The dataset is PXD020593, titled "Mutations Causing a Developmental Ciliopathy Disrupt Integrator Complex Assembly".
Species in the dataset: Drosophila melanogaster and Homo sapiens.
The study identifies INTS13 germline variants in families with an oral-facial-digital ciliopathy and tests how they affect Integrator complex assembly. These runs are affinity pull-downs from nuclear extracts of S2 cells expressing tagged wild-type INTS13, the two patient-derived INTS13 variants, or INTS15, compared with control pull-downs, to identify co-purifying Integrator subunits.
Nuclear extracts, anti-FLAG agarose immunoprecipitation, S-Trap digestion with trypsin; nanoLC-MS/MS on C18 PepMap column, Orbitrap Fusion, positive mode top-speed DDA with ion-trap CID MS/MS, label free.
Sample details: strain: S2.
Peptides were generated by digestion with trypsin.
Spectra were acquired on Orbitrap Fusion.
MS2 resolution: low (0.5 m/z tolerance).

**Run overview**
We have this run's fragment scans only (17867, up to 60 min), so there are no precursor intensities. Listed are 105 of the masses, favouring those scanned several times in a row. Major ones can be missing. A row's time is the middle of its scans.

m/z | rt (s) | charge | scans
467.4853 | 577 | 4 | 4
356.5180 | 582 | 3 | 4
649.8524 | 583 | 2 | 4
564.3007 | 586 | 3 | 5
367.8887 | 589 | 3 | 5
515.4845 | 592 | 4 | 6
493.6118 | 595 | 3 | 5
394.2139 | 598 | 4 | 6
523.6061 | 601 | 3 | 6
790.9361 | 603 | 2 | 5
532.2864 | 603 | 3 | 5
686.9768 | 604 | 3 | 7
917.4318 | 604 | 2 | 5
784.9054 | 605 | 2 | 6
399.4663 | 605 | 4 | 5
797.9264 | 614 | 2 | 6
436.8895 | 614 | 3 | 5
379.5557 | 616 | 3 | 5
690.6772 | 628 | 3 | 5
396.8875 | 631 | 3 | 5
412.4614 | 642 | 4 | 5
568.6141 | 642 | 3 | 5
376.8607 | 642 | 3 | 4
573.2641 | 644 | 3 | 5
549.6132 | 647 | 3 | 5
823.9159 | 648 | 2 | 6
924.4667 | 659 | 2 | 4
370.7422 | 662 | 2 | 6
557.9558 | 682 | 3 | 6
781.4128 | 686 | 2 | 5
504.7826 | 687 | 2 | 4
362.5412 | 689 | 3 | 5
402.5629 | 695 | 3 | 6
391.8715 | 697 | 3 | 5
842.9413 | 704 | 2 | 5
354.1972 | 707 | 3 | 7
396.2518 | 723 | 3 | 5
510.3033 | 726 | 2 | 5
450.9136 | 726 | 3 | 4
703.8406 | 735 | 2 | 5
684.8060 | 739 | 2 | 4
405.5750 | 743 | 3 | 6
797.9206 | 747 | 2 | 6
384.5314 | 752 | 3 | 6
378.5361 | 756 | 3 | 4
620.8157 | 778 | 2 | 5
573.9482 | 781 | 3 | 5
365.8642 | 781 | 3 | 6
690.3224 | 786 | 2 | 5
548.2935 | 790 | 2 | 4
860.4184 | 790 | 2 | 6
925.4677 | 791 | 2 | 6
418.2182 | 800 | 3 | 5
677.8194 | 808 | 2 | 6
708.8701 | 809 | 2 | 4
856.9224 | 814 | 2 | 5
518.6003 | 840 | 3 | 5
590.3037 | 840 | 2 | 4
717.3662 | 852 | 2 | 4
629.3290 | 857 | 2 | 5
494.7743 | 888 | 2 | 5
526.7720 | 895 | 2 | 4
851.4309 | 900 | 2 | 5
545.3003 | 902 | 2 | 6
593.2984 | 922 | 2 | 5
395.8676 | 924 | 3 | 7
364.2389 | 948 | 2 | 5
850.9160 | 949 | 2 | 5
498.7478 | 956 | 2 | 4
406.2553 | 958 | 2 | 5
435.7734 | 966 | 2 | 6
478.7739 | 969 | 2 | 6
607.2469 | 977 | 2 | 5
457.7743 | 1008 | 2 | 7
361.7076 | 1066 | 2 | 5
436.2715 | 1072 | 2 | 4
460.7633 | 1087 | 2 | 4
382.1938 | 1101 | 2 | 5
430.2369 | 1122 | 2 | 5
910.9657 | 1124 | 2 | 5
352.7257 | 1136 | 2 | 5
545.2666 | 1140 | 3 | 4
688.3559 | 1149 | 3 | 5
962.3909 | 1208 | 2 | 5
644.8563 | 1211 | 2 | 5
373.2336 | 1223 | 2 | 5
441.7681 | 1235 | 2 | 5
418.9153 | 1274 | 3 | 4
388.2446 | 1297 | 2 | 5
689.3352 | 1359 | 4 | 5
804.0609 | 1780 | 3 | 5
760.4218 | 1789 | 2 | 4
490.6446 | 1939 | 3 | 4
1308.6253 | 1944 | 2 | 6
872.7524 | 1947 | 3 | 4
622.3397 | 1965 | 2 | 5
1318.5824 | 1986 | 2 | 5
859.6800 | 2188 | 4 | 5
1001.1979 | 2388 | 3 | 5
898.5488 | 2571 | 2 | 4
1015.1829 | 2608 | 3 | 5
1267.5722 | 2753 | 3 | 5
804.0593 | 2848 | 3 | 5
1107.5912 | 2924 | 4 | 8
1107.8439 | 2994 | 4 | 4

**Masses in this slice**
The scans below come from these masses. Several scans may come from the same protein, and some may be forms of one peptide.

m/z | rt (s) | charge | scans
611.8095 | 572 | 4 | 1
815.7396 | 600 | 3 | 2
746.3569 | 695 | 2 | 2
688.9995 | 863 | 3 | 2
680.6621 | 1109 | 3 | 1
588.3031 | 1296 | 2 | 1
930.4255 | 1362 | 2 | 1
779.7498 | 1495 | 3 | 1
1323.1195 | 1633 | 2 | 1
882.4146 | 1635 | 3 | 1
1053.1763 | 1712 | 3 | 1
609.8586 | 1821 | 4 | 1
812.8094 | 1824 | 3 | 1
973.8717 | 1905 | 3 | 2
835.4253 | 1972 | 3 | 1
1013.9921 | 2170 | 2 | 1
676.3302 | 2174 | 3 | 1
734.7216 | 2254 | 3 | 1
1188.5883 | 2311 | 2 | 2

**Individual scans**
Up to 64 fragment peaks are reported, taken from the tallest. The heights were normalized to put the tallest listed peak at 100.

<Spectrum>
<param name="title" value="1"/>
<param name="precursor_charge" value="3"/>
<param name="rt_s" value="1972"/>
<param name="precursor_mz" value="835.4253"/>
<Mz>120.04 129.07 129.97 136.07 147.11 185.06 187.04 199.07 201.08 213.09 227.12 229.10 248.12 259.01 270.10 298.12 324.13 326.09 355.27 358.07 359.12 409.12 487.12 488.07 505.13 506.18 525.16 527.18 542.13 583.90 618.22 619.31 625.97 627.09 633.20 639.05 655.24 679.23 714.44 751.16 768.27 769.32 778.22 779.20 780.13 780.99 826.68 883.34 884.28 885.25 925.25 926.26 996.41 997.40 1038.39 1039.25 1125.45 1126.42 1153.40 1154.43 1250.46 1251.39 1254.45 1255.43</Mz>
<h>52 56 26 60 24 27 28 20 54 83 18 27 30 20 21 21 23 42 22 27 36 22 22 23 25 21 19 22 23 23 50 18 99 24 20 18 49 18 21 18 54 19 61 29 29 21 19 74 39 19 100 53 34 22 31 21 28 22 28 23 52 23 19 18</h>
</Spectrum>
Peaks accounted for: Imm-F (120.04), y(1) (147.11), y(2) (248.12), y(4)-H2O (487.12), y(4)-NH3 (488.07), y(4) (505.13), b(5)-NH3 (525.16), b(5) (542.13), y(5) (618.22), y(5) 13C (619.31), y(10)^2+ (625.97), b(6) (655.24), b(7) (768.27), b(7) 13C (769.32), y(6) (778.22), y(6) 13C (779.20), b(8) (883.34), b(8) 13C (884.28), y(7) or y(15)^2+ (925.25), b(9) (996.41), b(9) 13C (997.40), y(8) (1038.39), y(8) 13C (1039.25), b(10) (1125.45), b(10) 13C (1126.42), y(9) (1153.40), y(9) 13C (1154.43), y(10) (1250.46), y(10) 13C (1251.39), b(11) (1254.45), b(11) 13C (1255.43)
Proposed peptides: {"KDGLQLIDLEEPDIFC(cam)LQETK": "99%"}

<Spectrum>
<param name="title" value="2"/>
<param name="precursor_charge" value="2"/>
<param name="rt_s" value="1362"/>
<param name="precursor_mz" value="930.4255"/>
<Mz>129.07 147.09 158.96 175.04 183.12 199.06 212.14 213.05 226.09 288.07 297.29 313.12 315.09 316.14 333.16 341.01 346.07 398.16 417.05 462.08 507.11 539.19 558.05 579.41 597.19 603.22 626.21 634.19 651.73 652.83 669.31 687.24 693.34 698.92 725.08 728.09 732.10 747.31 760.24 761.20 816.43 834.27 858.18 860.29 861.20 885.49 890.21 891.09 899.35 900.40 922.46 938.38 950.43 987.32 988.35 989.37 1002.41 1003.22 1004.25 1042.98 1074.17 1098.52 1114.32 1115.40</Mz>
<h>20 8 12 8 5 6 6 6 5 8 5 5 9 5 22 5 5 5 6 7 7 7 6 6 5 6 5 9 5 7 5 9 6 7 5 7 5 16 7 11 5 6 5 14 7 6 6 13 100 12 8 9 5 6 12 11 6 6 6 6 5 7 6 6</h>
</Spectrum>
Peaks accounted for: Imm-W (158.96), y(1) (175.04), a(2) (199.06), y(2) (288.07), y(3) (417.05), b(5)-H2O (539.19), b(6)-NH3 (597.19), y(4) (603.22), b(7)-H2O (725.08), y(6) (761.20), y(7) (860.29), y(7) 13C (861.20), y(9) (988.35)
Proposed peptides: {"EPTNDGEEGAVASWELR": "90%"}

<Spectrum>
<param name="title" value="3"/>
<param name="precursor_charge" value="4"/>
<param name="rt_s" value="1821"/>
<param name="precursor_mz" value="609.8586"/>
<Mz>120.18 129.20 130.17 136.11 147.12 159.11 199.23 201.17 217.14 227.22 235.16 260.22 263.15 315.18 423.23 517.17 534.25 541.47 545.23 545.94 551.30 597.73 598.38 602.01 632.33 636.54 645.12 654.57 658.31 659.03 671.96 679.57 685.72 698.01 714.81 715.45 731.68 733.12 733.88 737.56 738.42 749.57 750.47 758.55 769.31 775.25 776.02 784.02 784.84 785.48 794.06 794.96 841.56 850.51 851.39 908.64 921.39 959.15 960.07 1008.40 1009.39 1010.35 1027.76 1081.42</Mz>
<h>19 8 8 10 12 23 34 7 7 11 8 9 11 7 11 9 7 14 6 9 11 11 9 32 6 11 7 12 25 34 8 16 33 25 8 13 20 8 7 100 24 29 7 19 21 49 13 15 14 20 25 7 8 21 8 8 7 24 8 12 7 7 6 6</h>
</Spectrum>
Peaks accounted for: y(1)-H2O (129.20), y(1)-NH3 (130.17), Imm-Y (136.11), y(1) (147.12), Imm-W (159.11), a(2) (199.23), b(2) (227.22), y(2) (260.22), y(3) (423.23), y(4)-NH3 (534.25), y(4) (551.30), b(11)^2+ (602.01), y(17)^3+ (685.72), y(5) (737.56), y(5) 13C (738.42), b(7) (749.57), b(7) 13C (750.47), b(14)^2+ (758.55), y(20)^3+ (775.25), y(13)^2+ or b(15)^2+ (794.06), b(16)-H2O^2+ (841.56), y(6) or b(8) (850.51), y(15)^2+ (908.64), y(16)^2+ (959.15), y(17)^2+ (1027.76)
Proposed peptides: {"LLGVHTQTRPVIISALWQYIK": "99%"}

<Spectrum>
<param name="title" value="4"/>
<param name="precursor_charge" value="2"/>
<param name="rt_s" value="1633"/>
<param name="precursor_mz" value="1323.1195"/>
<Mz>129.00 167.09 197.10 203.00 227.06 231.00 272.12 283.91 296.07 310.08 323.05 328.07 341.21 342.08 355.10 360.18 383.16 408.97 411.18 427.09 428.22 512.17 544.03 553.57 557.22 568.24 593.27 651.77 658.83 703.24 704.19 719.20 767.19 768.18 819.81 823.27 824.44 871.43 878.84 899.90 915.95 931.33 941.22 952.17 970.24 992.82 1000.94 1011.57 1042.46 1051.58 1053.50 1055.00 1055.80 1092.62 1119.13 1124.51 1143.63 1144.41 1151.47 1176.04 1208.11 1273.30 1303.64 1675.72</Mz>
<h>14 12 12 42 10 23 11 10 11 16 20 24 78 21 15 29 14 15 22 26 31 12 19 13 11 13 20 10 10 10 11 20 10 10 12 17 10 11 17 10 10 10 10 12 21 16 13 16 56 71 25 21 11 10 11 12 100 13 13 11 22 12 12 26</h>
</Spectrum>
Peaks accounted for: y(1)-H2O (129.00), a(2) (203.00), y(2)-NH3 (227.06), b(2) (231.00), y(3)-H2O (323.05), y(3) (341.21), b(3) (360.18), y(4)-NH3 (411.18), y(4) (428.22), b(5) (544.03), y(5) (557.22), b(8) (871.43), b(9) (970.24), y(9) (1042.46), y(19)^2+ (1051.58), b(11)-H2O or y(10)-NH3 (1124.51), y(21)^2+ (1143.63), y(22)^2+ (1208.11), y(15) (1675.72)
Proposed peptides: {"MVEPSPETVGDFQSVQEEVESPPK": "90%"}

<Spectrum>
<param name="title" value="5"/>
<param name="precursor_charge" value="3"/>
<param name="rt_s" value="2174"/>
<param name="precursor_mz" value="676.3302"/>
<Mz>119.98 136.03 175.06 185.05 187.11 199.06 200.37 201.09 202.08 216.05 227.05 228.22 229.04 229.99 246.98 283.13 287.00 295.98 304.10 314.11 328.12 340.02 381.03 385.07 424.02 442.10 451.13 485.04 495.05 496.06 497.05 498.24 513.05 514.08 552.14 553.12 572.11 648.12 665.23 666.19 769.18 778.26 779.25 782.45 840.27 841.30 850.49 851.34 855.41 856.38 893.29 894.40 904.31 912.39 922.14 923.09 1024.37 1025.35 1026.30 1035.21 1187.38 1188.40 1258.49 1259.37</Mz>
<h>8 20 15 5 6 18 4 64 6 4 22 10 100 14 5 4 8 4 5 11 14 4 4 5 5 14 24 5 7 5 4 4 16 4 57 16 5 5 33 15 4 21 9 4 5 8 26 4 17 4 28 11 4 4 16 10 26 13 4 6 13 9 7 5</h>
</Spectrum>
Peaks accounted for: Imm-F (119.98), Imm-Y (136.03), y(1) (175.06), a(2) (201.09), b(2) (229.04), y(2)-NH3 (287.00), y(2) (304.10), b(3) (328.12), y(3) (451.13), y(8)^2+ (513.05), y(4) (552.14), y(4) 13C (553.12), y(5)-NH3 (648.12), y(5) (665.23), y(5) 13C (666.19), b(7) (769.18), y(6) (778.26), y(6) 13C (779.25), b(8) (840.27), y(14)-H2O^2+ (841.30), y(14)^2+ (850.49), y(7) (893.29), y(7) 13C (894.40), y(8) (1024.37), y(8) 13C (1025.35), y(9) (1187.38), y(9) 13C (1188.40), y(10) (1258.49), y(10) 13C (1259.37)
Proposed peptides: {"DLVPESQAYMDLLTFER": "99%"}

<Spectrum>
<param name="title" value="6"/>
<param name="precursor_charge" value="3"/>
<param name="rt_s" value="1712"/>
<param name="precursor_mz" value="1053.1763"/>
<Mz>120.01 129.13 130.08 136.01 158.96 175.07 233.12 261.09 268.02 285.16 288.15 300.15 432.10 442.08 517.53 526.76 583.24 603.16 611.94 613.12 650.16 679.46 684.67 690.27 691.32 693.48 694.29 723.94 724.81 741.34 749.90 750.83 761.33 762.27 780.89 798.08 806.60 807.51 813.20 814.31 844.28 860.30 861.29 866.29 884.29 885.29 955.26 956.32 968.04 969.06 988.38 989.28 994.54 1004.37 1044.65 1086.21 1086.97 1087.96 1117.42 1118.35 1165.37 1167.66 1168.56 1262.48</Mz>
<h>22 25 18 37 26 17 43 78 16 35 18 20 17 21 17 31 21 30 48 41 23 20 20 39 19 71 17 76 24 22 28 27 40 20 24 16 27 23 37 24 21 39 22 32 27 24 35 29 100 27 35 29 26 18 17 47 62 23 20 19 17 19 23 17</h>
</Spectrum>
Against scan 2, this peptide measures about 1297.67 Da heavier. The peaks in common include scan 2's y(1), y(2), y(4), y(6), y(7) and y(9).
Peaks accounted for: Imm-F (120.01), Imm-Y (136.01), Imm-W (158.96), y(1) (175.07), a(2) (233.12), b(2) (261.09), y(2) (288.15), y(4) (603.16), y(5) (690.27), y(5) 13C (691.32), y(6) (761.33), y(6) 13C (762.27), b(14)^2+ (813.20), y(7) (860.30), y(7) 13C (861.29), y(16)^2+ (866.29), y(9) (988.38), y(18)^2+ (994.54), y(20)^2+ (1086.97), y(10) (1117.42)
Proposed peptides: {"IFISNTFYPSKEPTNDGEEGAVASWELR": "99%"}

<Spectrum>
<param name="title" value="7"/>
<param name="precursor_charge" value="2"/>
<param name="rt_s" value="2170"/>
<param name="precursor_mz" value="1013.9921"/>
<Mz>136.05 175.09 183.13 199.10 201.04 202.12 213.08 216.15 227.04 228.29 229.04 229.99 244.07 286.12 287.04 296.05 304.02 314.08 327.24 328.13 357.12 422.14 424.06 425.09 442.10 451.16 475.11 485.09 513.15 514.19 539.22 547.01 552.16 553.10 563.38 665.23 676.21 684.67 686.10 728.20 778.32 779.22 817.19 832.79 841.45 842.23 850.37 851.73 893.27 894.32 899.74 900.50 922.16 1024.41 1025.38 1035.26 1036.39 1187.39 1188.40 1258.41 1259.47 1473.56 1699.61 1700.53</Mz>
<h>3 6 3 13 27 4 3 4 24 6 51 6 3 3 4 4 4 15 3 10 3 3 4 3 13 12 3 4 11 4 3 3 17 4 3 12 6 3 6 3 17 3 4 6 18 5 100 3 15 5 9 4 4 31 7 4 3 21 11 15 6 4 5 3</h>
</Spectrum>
The same neutral mass as scan 5, at another charge and at about the same time. Recurring here: that scan's y(5), y(6), y(7), y(8), y(8)^2+, y(9), y(10) and y(14)^2+.
Peaks accounted for: Imm-Y (136.05), y(1) (175.09), a(2) (201.04), b(2) (229.04), y(2)-H2O (286.12), y(2)-NH3 (287.04), y(2) (304.02), b(3) (328.13), b(4) (425.09), y(3) (451.16), y(8)^2+ (513.15), y(4) (552.16), y(4) 13C (553.10), y(5) (665.23), y(12)-H2O^2+ (728.20), y(6) (778.32), y(6) 13C (779.22), y(14)-H2O^2+ (841.45), y(14)^2+ (850.37), y(7) (893.27), y(7) 13C (894.32), y(15)^2+ (899.74), y(8) (1024.41), y(8) 13C (1025.38), y(9) (1187.39), y(9) 13C (1188.40), y(10) (1258.41), y(10) 13C (1259.47), y(12) (1473.56), y(14) (1699.61), y(14) 13C (1700.53)
Proposed peptides: {"DLVPESQAYMDLLTFER": "99%"}

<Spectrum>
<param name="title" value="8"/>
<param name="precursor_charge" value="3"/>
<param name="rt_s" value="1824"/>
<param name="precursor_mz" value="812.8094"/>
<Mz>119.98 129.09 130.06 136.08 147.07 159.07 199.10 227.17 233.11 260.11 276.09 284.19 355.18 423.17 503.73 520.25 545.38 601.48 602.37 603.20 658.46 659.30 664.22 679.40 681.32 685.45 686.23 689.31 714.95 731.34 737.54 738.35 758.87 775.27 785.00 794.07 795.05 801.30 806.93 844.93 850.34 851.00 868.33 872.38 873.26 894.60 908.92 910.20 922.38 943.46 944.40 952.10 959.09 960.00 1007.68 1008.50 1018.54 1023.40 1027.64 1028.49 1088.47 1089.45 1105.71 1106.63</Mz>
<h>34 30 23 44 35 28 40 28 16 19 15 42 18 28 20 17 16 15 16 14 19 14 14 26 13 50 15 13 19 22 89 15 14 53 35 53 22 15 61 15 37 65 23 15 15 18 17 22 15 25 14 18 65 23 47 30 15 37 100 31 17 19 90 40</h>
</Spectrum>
The same neutral mass as scan 3, in a different charge state and at about the same time. Shared peaks include that scan's y(1), y(2), y(3), y(15)^2+, y(16)^2+, y(17)^2+, y(17)^3+ and y(20)^3+.
Peaks accounted for: y(1)-H2O (129.09), Imm-Y (136.08), y(1) (147.07), Imm-W (159.07), a(2) (199.10), b(2) (227.17), y(2) (260.11), y(4)^2+ (276.09), b(3) (284.19), a(4) (355.18), y(3) (423.17), b(9)^2+ (503.73), b(5) (520.25), b(12)^2+ or y(11)-H2O^2+ (658.46), y(17)^3+ (685.45), b(13)^2+ (714.95), b(7)-H2O (731.34), y(19)^3+ or y(5) (737.54), b(14)^2+ (758.87), y(20)^3+ (775.27), b(15)-H2O^2+ or y(13)-H2O^2+ (785.00), y(13)^2+ or b(15)^2+ (794.07), precursor-H2O^3+ (806.93), y(14)^2+ (844.93), b(16)^2+ (851.00), y(15)^2+ (908.92), b(17)^2+ (943.46), y(16)^2+ (959.09), b(18)^2+ (1007.68), y(8) (1008.50), y(17)-H2O^2+ (1018.54), y(17)^2+ (1027.64), y(19)^2+ (1105.71)
Proposed peptides: {"LLGVHTQTRPVIISALWQYIK": "99%"}

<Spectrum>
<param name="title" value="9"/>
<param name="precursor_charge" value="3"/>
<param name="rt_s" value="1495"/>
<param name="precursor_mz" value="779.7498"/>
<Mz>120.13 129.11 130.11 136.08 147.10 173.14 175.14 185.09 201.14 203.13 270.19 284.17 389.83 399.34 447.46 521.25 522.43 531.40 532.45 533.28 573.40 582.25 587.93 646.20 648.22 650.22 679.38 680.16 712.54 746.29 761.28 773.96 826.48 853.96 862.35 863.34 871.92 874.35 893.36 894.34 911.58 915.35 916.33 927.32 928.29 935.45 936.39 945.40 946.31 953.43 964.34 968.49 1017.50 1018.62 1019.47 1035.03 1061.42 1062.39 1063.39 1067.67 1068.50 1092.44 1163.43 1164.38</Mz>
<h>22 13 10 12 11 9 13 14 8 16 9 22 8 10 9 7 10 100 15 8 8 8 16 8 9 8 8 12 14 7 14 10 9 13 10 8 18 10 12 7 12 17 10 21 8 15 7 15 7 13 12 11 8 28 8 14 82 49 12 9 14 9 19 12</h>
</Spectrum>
Peaks accounted for: y(1) (147.10), y(6)^2+ (389.83), y(4) (521.25), y(9)^2+ (531.40), b(11)-H2O^2+ (573.40), b(11)^2+ (582.25), y(10)^2+ (587.93), y(5) (650.22), y(19)^3+ (712.54), y(20)^3+ (746.29), y(6)-NH3 (761.28), precursor-H2O^3+ (773.96), y(15)^2+ (853.96), b(8) (874.35), y(7) (893.36), y(7) 13C (894.34), y(16)^2+ (911.58), b(9)-H2O (927.32), b(9) (945.40), y(8) (964.34), y(17)^2+ (968.49), y(18)^2+ (1018.62), y(9) (1061.42), y(9) 13C (1062.39), y(19)^2+ (1068.50), b(10) (1092.44), b(11) (1163.43), b(11) 13C (1164.38)
Proposed peptides: {"TTVTLDKDAFALPADKEFNLK": "99%"}

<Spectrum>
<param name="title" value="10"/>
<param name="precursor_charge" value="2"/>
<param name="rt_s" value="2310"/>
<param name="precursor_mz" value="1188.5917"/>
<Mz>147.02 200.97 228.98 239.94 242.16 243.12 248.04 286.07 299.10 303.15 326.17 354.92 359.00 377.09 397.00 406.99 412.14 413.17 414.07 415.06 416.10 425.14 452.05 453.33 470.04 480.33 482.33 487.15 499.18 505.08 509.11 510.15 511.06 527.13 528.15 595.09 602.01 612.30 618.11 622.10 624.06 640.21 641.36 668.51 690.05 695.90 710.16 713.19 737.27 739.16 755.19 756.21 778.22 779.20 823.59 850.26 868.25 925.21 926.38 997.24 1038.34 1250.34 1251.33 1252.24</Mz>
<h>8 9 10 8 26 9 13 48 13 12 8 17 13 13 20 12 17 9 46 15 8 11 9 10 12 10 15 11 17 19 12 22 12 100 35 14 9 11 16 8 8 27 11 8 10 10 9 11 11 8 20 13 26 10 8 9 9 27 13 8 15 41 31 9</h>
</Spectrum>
Against scan 1, the neutral mass is about 128.09 Da lighter. Recurring here: scan 1's y(1), y(2), y(4), y(5), y(6), y(8) and y(10). Shifted by that mass: scan 1's b(5) to 414.07 (b(4) here), b(6) to 527.13 (b(5) here), b(7) to 640.21 (b(6) here), b(8) to 755.19 (b(7) here), b(9) to 868.25 (b(8) here).
Peaks accounted for: y(1) (147.02), y(2) (248.04), b(3) (286.07), y(3)-H2O (359.00), y(3) (377.09), b(4)-NH3 (397.00), b(4) (414.07), b(4) 13C (415.06), a(5) (499.18), y(4) (505.08), b(5)-H2O (509.11), b(5)-NH3 (510.15), b(5) (527.13), b(5) 13C (528.15), a(6) (612.30), y(5) (618.11), b(6)-H2O (622.10), b(6) (640.21), b(6) 13C (641.36), b(7)-H2O (737.27), b(7) (755.19), b(7) 13C (756.21), y(6) (778.22), y(6) 13C (779.20), b(8)-H2O (850.26), b(8) (868.25), y(7) (925.21), y(7) 13C (926.38), b(9) (997.24), y(8) (1038.34), y(10) (1250.34), y(10) 13C (1251.33)
Proposed peptides: {"DGLQLIDLEEPDIFC(cam)LQETK": "90%"}

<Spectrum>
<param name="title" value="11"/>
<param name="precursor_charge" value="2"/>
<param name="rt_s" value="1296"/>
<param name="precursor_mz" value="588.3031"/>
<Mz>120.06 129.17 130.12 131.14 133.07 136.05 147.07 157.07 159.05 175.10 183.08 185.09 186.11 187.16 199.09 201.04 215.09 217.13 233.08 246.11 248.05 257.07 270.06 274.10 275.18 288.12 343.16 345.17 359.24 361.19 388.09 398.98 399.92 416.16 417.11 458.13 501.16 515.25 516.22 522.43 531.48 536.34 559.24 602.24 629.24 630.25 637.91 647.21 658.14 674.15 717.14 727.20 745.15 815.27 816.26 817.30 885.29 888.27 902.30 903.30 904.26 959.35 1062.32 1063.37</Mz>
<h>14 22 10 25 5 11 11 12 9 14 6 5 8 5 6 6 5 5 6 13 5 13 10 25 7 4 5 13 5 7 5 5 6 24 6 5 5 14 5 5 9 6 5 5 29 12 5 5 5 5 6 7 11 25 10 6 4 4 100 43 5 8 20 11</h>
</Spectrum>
Peaks accounted for: y(1)-H2O (157.07), Imm-W (159.05), y(1) (175.10), a(2) (246.11), y(2)-H2O (270.06), b(2) (274.10), y(2) (288.12), b(3)-H2O (343.16), y(3) (345.17), b(3) (361.19), y(4) (416.16), y(4) 13C (417.11), y(5) (515.25), y(5) 13C (516.22), y(6) (629.24), y(6) 13C (630.25), y(7) (815.27), y(7) 13C (816.26), y(8)-NH3 (885.29), b(8) (888.27), y(8) (902.30), y(8) 13C (903.30), y(9) (1062.32), y(9) 13C (1063.37)
Proposed peptides: {"IC(cam)SWNVAGLR": "99%"}

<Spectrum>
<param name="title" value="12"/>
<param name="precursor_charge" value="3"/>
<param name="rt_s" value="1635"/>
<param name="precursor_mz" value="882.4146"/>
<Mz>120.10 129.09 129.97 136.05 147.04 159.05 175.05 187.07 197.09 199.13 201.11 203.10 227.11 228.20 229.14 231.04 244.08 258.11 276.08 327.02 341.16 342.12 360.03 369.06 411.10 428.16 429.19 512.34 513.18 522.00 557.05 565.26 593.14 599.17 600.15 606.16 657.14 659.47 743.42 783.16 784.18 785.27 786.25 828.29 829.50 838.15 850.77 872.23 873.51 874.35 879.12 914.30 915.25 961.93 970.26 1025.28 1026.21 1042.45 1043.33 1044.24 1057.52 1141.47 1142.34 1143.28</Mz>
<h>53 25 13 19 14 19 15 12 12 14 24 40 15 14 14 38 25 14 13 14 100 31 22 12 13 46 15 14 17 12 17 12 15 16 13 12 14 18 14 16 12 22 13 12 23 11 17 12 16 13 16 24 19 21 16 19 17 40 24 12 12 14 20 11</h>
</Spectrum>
Same neutral mass as scan 4, in a different charge state and at about the same time. The peaks in common include scan 4's b(2), b(3), b(9), y(3), y(4), y(5) and y(9).
Peaks accounted for: Imm-F (120.10), y(1) (147.04), a(2) (203.10), b(2) (231.04), y(2) (244.08), y(3) (341.16), b(3) (360.03), y(4)-NH3 (411.10), y(4) (428.16), y(4) 13C (429.19), y(5) (557.05), y(7) (785.27), y(7) 13C (786.25), y(8) (914.30), b(9) (970.26), y(9) (1042.45), y(9) 13C (1043.33), y(10) (1141.47), b(11) (1142.34), b(11) 13C (1143.28)
Proposed peptides: {"MVEPSPETVGDFQSVQEEVESPPK": "99%"}

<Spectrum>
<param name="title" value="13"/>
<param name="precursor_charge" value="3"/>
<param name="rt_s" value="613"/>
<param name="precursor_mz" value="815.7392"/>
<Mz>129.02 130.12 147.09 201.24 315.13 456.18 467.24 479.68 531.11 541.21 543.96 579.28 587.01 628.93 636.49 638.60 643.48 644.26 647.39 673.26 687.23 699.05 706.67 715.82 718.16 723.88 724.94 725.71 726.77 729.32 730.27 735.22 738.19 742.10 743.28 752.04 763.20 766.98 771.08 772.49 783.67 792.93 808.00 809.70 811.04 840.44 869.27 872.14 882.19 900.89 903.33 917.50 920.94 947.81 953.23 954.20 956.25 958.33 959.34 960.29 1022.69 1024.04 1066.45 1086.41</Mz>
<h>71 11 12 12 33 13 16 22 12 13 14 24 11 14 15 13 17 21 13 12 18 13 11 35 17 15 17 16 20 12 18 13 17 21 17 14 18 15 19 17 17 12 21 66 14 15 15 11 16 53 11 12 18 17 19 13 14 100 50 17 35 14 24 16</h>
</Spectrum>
Peaks accounted for: y(1)-H2O (129.02), y(1) (147.09), y(3) (315.13), b(5) (531.11), y(11)^2+ (579.28), y(6) (673.26), y(20)^3+ (724.94), b(15)^2+ (792.93), precursor-H2O^3+ (809.70), y(16)^2+ (872.14), y(17)^2+ (900.89), y(9) or y(18)^2+ (958.33), y(19)^2+ (1022.69), y(10) or y(20)^2+ (1086.41)
Proposed peptides: {"SADKEN(deam)GVVEEEAKPSTETKPAK": "80%", "another sequence or form": "20%"}

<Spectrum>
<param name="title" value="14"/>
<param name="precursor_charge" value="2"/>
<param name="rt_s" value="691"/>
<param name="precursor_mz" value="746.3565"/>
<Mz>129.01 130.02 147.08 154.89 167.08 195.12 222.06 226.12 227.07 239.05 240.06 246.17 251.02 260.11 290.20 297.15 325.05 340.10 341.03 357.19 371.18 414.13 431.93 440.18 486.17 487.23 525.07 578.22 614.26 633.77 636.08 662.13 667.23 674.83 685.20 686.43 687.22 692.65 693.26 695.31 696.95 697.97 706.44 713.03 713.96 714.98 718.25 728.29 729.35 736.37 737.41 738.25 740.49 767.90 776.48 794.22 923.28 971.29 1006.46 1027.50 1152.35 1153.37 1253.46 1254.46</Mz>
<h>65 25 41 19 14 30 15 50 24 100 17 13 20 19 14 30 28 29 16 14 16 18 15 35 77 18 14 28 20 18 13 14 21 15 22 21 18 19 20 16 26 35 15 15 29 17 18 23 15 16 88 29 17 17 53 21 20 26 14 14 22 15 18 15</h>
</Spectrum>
Peaks accounted for: y(1)-H2O (129.01), y(1) (147.08), b(2) (239.05), y(2) (246.17), b(3) (340.10), b(9)^2+ (486.17), y(5) (578.22), y(6) (693.26), precursor-H2O^2+ (737.41), y(7) (794.22), y(8) (923.28), b(9) (971.29), y(10) (1152.35), y(10) 13C (1153.37), y(11) (1253.46), y(11) 13C (1254.46)
Proposed peptides: {"THTTQETDGFQVK": "99%"}

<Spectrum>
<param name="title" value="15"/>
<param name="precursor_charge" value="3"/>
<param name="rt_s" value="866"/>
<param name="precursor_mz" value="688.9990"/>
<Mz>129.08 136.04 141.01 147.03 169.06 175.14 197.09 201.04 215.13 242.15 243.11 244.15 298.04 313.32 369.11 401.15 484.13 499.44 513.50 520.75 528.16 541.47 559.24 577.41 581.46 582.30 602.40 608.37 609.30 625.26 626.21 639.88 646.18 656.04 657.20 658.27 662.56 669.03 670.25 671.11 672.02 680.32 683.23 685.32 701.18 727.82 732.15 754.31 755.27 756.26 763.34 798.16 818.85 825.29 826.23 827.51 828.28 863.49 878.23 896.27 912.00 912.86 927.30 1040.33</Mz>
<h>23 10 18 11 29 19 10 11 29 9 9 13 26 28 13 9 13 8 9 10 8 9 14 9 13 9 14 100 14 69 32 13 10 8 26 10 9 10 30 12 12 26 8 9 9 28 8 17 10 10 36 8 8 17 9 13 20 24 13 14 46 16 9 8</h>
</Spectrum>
Peaks accounted for: y(1) (175.14), a(2) (215.13), b(2) (243.11), y(5)^2+ (313.32), b(11)^2+ (520.75), y(4) (528.16), y(18)^3+ (608.37), y(5) (625.26), y(5) 13C (626.21), y(19)^3+ (646.18), y(13)^2+ (670.25), precursor-H2O^3+ (683.23), y(14)^2+ (727.82), y(6) (754.31), y(6) 13C (755.27), y(15)^2+ (763.34), y(7) (825.29), y(7) 13C (826.23), y(17)^2+ (863.49), y(8) (896.27), y(18)^2+ (912.00), b(11) (1040.33)
Proposed peptides: {"ELPAEAN(deam)GGAEEAAEPPKQR": "95%"}

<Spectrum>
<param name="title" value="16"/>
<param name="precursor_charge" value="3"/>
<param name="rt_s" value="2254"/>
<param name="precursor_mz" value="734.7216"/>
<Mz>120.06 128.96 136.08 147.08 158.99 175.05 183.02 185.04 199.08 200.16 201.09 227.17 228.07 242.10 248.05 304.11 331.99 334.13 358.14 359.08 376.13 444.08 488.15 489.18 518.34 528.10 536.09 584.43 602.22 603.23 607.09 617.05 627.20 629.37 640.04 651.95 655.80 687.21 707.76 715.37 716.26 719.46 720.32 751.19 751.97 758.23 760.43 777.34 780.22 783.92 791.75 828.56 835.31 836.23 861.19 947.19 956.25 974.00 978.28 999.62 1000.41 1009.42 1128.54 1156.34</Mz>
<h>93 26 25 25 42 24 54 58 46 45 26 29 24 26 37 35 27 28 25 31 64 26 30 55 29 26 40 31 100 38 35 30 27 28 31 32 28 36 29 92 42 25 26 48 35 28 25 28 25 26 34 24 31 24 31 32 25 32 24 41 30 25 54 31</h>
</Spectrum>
Peaks accounted for: Imm-F (120.06), y(1)-H2O (128.96), y(1) (147.08), b(2) (158.99), y(2) (248.05), y(3)-H2O or y(6)^2+ (358.14), y(3) (376.13), b(8)^2+ (444.08), y(4) (489.18), b(10)-H2O^2+ (528.10), y(5) (602.22), y(5) 13C (603.23), b(13)^2+ (687.21), y(6) (715.37), y(6) 13C (716.26), y(7) (828.56), b(9)-H2O (956.25), y(9) (999.62), y(10) (1128.54)
Proposed peptides: {"ASFTFAFDSVEGNLLLIQTK via the M+1 peak": "90%"}

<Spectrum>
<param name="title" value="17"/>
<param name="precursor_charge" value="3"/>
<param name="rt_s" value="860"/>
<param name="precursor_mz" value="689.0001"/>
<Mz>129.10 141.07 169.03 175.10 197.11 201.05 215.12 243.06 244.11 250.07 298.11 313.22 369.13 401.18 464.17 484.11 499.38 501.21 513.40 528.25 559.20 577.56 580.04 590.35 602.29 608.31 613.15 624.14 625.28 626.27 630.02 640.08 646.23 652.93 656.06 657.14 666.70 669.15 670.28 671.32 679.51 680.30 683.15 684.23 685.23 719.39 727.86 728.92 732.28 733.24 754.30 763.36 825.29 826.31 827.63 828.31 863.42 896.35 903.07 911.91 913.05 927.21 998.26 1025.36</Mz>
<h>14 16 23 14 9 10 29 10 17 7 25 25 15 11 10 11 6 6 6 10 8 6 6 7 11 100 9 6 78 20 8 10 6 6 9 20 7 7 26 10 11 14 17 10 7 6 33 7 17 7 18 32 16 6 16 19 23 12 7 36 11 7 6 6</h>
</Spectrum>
Same precursor as scan 15 and at about the same time. Shared peaks include that scan's y(8), y(13)^2+, y(14)^2+, y(15)^2+, y(17)^2+, y(18)^2+, y(18)^3+ and y(19)^3+.
Peaks accounted for: y(1) (175.10), a(2) (215.12), b(2) (243.06), y(5)^2+ (313.22), y(9)^2+ (513.40), y(4) (528.25), y(10)^2+ (577.56), y(18)^3+ (608.31), y(11)^2+ (613.15), y(5) (625.28), y(5) 13C (626.27), y(19)^3+ (646.23), b(14)^2+ (656.06), y(13)^2+ (670.28), precursor-H2O^3+ (683.15), y(14)^2+ (727.86), y(6) (754.30), y(15)^2+ (763.36), y(7) (825.29), y(7) 13C (826.31), y(16)^2+ (828.31), y(17)^2+ (863.42), y(8) (896.35), y(18)-H2O^2+ (903.07), y(18)^2+ (911.91), y(9) (1025.36)
Proposed peptides: {"ELPAEAN(deam)GGAEEAAEPPKQR": "98%"}

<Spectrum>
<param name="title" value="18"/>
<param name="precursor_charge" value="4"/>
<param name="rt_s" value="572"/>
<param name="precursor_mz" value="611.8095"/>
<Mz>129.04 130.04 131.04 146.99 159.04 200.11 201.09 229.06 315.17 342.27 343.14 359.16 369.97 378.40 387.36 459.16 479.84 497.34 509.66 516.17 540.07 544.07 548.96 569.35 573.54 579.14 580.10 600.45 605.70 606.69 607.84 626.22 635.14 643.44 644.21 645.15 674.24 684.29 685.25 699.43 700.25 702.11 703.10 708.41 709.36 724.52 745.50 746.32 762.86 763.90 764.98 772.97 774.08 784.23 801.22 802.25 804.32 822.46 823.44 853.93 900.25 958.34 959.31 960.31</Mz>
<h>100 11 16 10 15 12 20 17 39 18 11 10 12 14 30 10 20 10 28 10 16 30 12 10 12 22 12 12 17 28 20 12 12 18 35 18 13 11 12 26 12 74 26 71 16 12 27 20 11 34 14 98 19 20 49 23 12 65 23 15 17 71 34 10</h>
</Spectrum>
Peaks accounted for: y(1)-H2O (129.04), y(1) (146.99), b(2) (159.04), y(3) (315.17), y(9)^2+ (479.84), y(11)^2+ (579.14), b(12)^2+ or y(12)^2+ (644.21), b(7) (702.11), b(7) 13C (703.10), y(13)^2+ (708.41), y(14)-H2O^2+ (763.90), y(14)^2+ (772.97), b(8)-NH3 (784.23), b(8) (801.22), b(8) 13C (802.25), y(15)^2+ (822.46), b(9) (900.25), y(9) (958.34), y(9) 13C (959.31)
Proposed peptides: {"SADKENGVVEEEAKPSTETKPAK": "99%"}

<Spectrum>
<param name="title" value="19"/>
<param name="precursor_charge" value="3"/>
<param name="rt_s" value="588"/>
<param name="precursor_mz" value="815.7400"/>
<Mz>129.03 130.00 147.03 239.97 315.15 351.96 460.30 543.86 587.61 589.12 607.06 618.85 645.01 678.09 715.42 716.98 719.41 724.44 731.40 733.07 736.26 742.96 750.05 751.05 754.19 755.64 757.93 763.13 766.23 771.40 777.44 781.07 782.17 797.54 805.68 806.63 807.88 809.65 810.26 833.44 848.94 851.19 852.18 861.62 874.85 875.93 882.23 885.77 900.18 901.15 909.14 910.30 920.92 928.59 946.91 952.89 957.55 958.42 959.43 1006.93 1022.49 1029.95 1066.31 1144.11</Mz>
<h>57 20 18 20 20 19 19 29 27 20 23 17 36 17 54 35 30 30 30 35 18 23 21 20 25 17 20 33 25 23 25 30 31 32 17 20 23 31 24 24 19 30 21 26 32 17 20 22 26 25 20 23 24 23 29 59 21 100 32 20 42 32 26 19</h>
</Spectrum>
Against scan 18, this peptide measures about 0.99 Da heavier. Shared peaks include scan 18's y(1), y(3) and y(9).
Peaks accounted for: y(1)-H2O (129.03), y(1) (147.03), y(3) (315.15), y(10)^2+ (543.86), b(12)^2+ (645.01), y(21)^3+ (763.13), precursor-H2O^3+ (809.65), y(8) (861.62), y(9) (958.42), y(9) 13C (959.43), y(19)^2+ (1022.49), b(20)^2+ (1066.31), y(21)^2+ (1144.11)
Proposed peptides: {"SADKEN(deam)GVVEEEAKPSTETKPAK": "70%", "another sequence or form": "30%"}

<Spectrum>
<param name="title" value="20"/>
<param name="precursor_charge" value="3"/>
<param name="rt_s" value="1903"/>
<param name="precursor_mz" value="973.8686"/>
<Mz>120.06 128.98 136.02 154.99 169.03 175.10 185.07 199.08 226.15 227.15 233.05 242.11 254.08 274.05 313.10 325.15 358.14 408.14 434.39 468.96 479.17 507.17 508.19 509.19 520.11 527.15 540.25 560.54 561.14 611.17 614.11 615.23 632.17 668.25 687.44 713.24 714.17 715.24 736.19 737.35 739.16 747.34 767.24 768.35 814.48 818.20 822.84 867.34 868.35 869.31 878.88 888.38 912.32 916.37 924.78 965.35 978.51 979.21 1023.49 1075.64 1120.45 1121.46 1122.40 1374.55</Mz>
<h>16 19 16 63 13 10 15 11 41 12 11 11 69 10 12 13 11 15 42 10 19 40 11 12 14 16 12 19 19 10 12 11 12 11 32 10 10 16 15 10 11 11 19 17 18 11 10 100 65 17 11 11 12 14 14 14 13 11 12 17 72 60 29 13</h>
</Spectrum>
Peaks accounted for: y(1) (175.10), y(8)^2+ (434.39), b(5)-H2O (509.19), b(5) (527.15), y(14)^2+ (687.44), y(6) (713.24), b(16)-H2O^2+ (715.24), b(18)^2+ (822.84), y(8) (867.34), y(8) 13C (868.35), y(10) (1023.49), b(24)^2+ (1075.64), y(11) (1120.45), y(11) 13C (1121.46)
Proposed peptides: {"TTQPVPGTANVAGVPGVPGVPGVPGPSLLQR": "90%"}

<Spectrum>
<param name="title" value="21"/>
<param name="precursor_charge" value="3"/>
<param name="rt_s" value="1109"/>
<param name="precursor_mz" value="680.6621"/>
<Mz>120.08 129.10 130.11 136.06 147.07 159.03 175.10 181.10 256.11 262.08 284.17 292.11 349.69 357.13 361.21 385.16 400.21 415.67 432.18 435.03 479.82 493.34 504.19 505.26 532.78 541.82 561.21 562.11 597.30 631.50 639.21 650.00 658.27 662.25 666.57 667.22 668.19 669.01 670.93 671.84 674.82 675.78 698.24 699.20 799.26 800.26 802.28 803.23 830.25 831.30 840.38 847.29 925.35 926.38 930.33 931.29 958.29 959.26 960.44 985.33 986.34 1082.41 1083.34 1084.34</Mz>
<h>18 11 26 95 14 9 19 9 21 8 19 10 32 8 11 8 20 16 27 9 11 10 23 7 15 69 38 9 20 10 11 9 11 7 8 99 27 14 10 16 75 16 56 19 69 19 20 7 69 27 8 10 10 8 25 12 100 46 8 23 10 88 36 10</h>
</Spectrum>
Peaks accounted for: Imm-F (120.08), Imm-Y (136.06), Imm-W (159.03), y(1) (175.10), y(3)^2+ (181.10), y(2) (262.08), y(6)^2+ (349.69), b(3) (357.13), y(3) (361.21), y(7)^2+ (400.21), b(6)^2+ (415.67), y(4) (432.18), b(7)^2+ (479.82), y(8)^2+ (493.34), b(4) (504.19), b(4) 13C (505.26), y(9)-H2O^2+ (532.78), y(9)^2+ (541.82), y(5) (561.21), y(5) 13C (562.11), a(5) (639.21), b(5) (667.22), b(5) 13C (668.19), b(10)^2+ (671.84), precursor-H2O^3+ (674.82), y(6) (698.24), y(6) 13C (699.20), y(7) (799.26), y(7) 13C (800.26), a(6) (802.28), b(6) (830.25), b(6) 13C (831.30), b(13)^2+ (840.38), a(7) (930.33), b(7) (958.29), b(7) 13C (959.26), y(8) (985.33), y(8) 13C (986.34), y(9) (1082.41), y(9) 13C (1083.34)
Proposed peptides: {"RAEFYYQPWTHEAVSR": "99%"}

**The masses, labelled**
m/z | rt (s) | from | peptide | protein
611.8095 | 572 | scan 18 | SADKENGVVEEEAKPSTETKPAK | Rrp1
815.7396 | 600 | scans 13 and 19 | SADKEN(deam)GVVEEEAKPSTETKPAK (uncertain) | Rrp1, if the peptide is right
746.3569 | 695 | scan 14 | THTTQETDGFQVK | Bap60
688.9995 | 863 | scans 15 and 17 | ELPAEAN(deam)GGAEEAAEPPKQR | Rrp1
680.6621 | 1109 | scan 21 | RAEFYYQPWTHEAVSR | Bap60
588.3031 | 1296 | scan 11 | IC(cam)SWNVAGLR | Rrp1
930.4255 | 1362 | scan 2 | EPTNDGEEGAVASWELR | Bap60
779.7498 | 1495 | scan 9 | TTVTLDKDAFALPADKEFNLK | Rrp1
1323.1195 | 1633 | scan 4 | MVEPSPETVGDFQSVQEEVESPPK | Rrp1
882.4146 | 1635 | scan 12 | MVEPSPETVGDFQSVQEEVESPPK | Rrp1
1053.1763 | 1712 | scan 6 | IFISNTFYPSKEPTNDGEEGAVASWELR | Bap60
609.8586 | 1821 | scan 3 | LLGVHTQTRPVIISALWQYIK | Bap60
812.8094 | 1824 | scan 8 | LLGVHTQTRPVIISALWQYIK | Bap60
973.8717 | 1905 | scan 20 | TTQPVPGTANVAGVPGVPGVPGVPGPSLLQR | Bap60
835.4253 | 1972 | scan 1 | KDGLQLIDLEEPDIFC(cam)LQETK | Rrp1
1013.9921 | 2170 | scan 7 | DLVPESQAYMDLLTFER | Bap60
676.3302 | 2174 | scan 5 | DLVPESQAYMDLLTFER | Bap60
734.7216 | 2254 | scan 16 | ASFTFAFDSVEGNLLLIQTK via the M+1 peak | Rrp46
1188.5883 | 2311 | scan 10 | DGLQLIDLEEPDIFC(cam)LQETK | Rrp1

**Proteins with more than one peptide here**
- Scans 1, 4, 9, 10, 11, 12, 15, 17 and 18: 7 peptides of Recombination repair protein 1 (Rrp1, P27864). These scans cover residues 165-184, 254-277, 327-349, 408-438 and 443-463 of its 679 residues. Scans 13 and 19 may belong here too.
- Scans 2, 3, 5, 6, 7, 8, 14, 20 and 21: 7 peptides of Brahma-associated protein of 60 kDa (Bap60, Q9VYG2). These scans cover residues 46-76, 141-157, 186-213, 262-274, 305-325 and 478-493 of its 515 residues.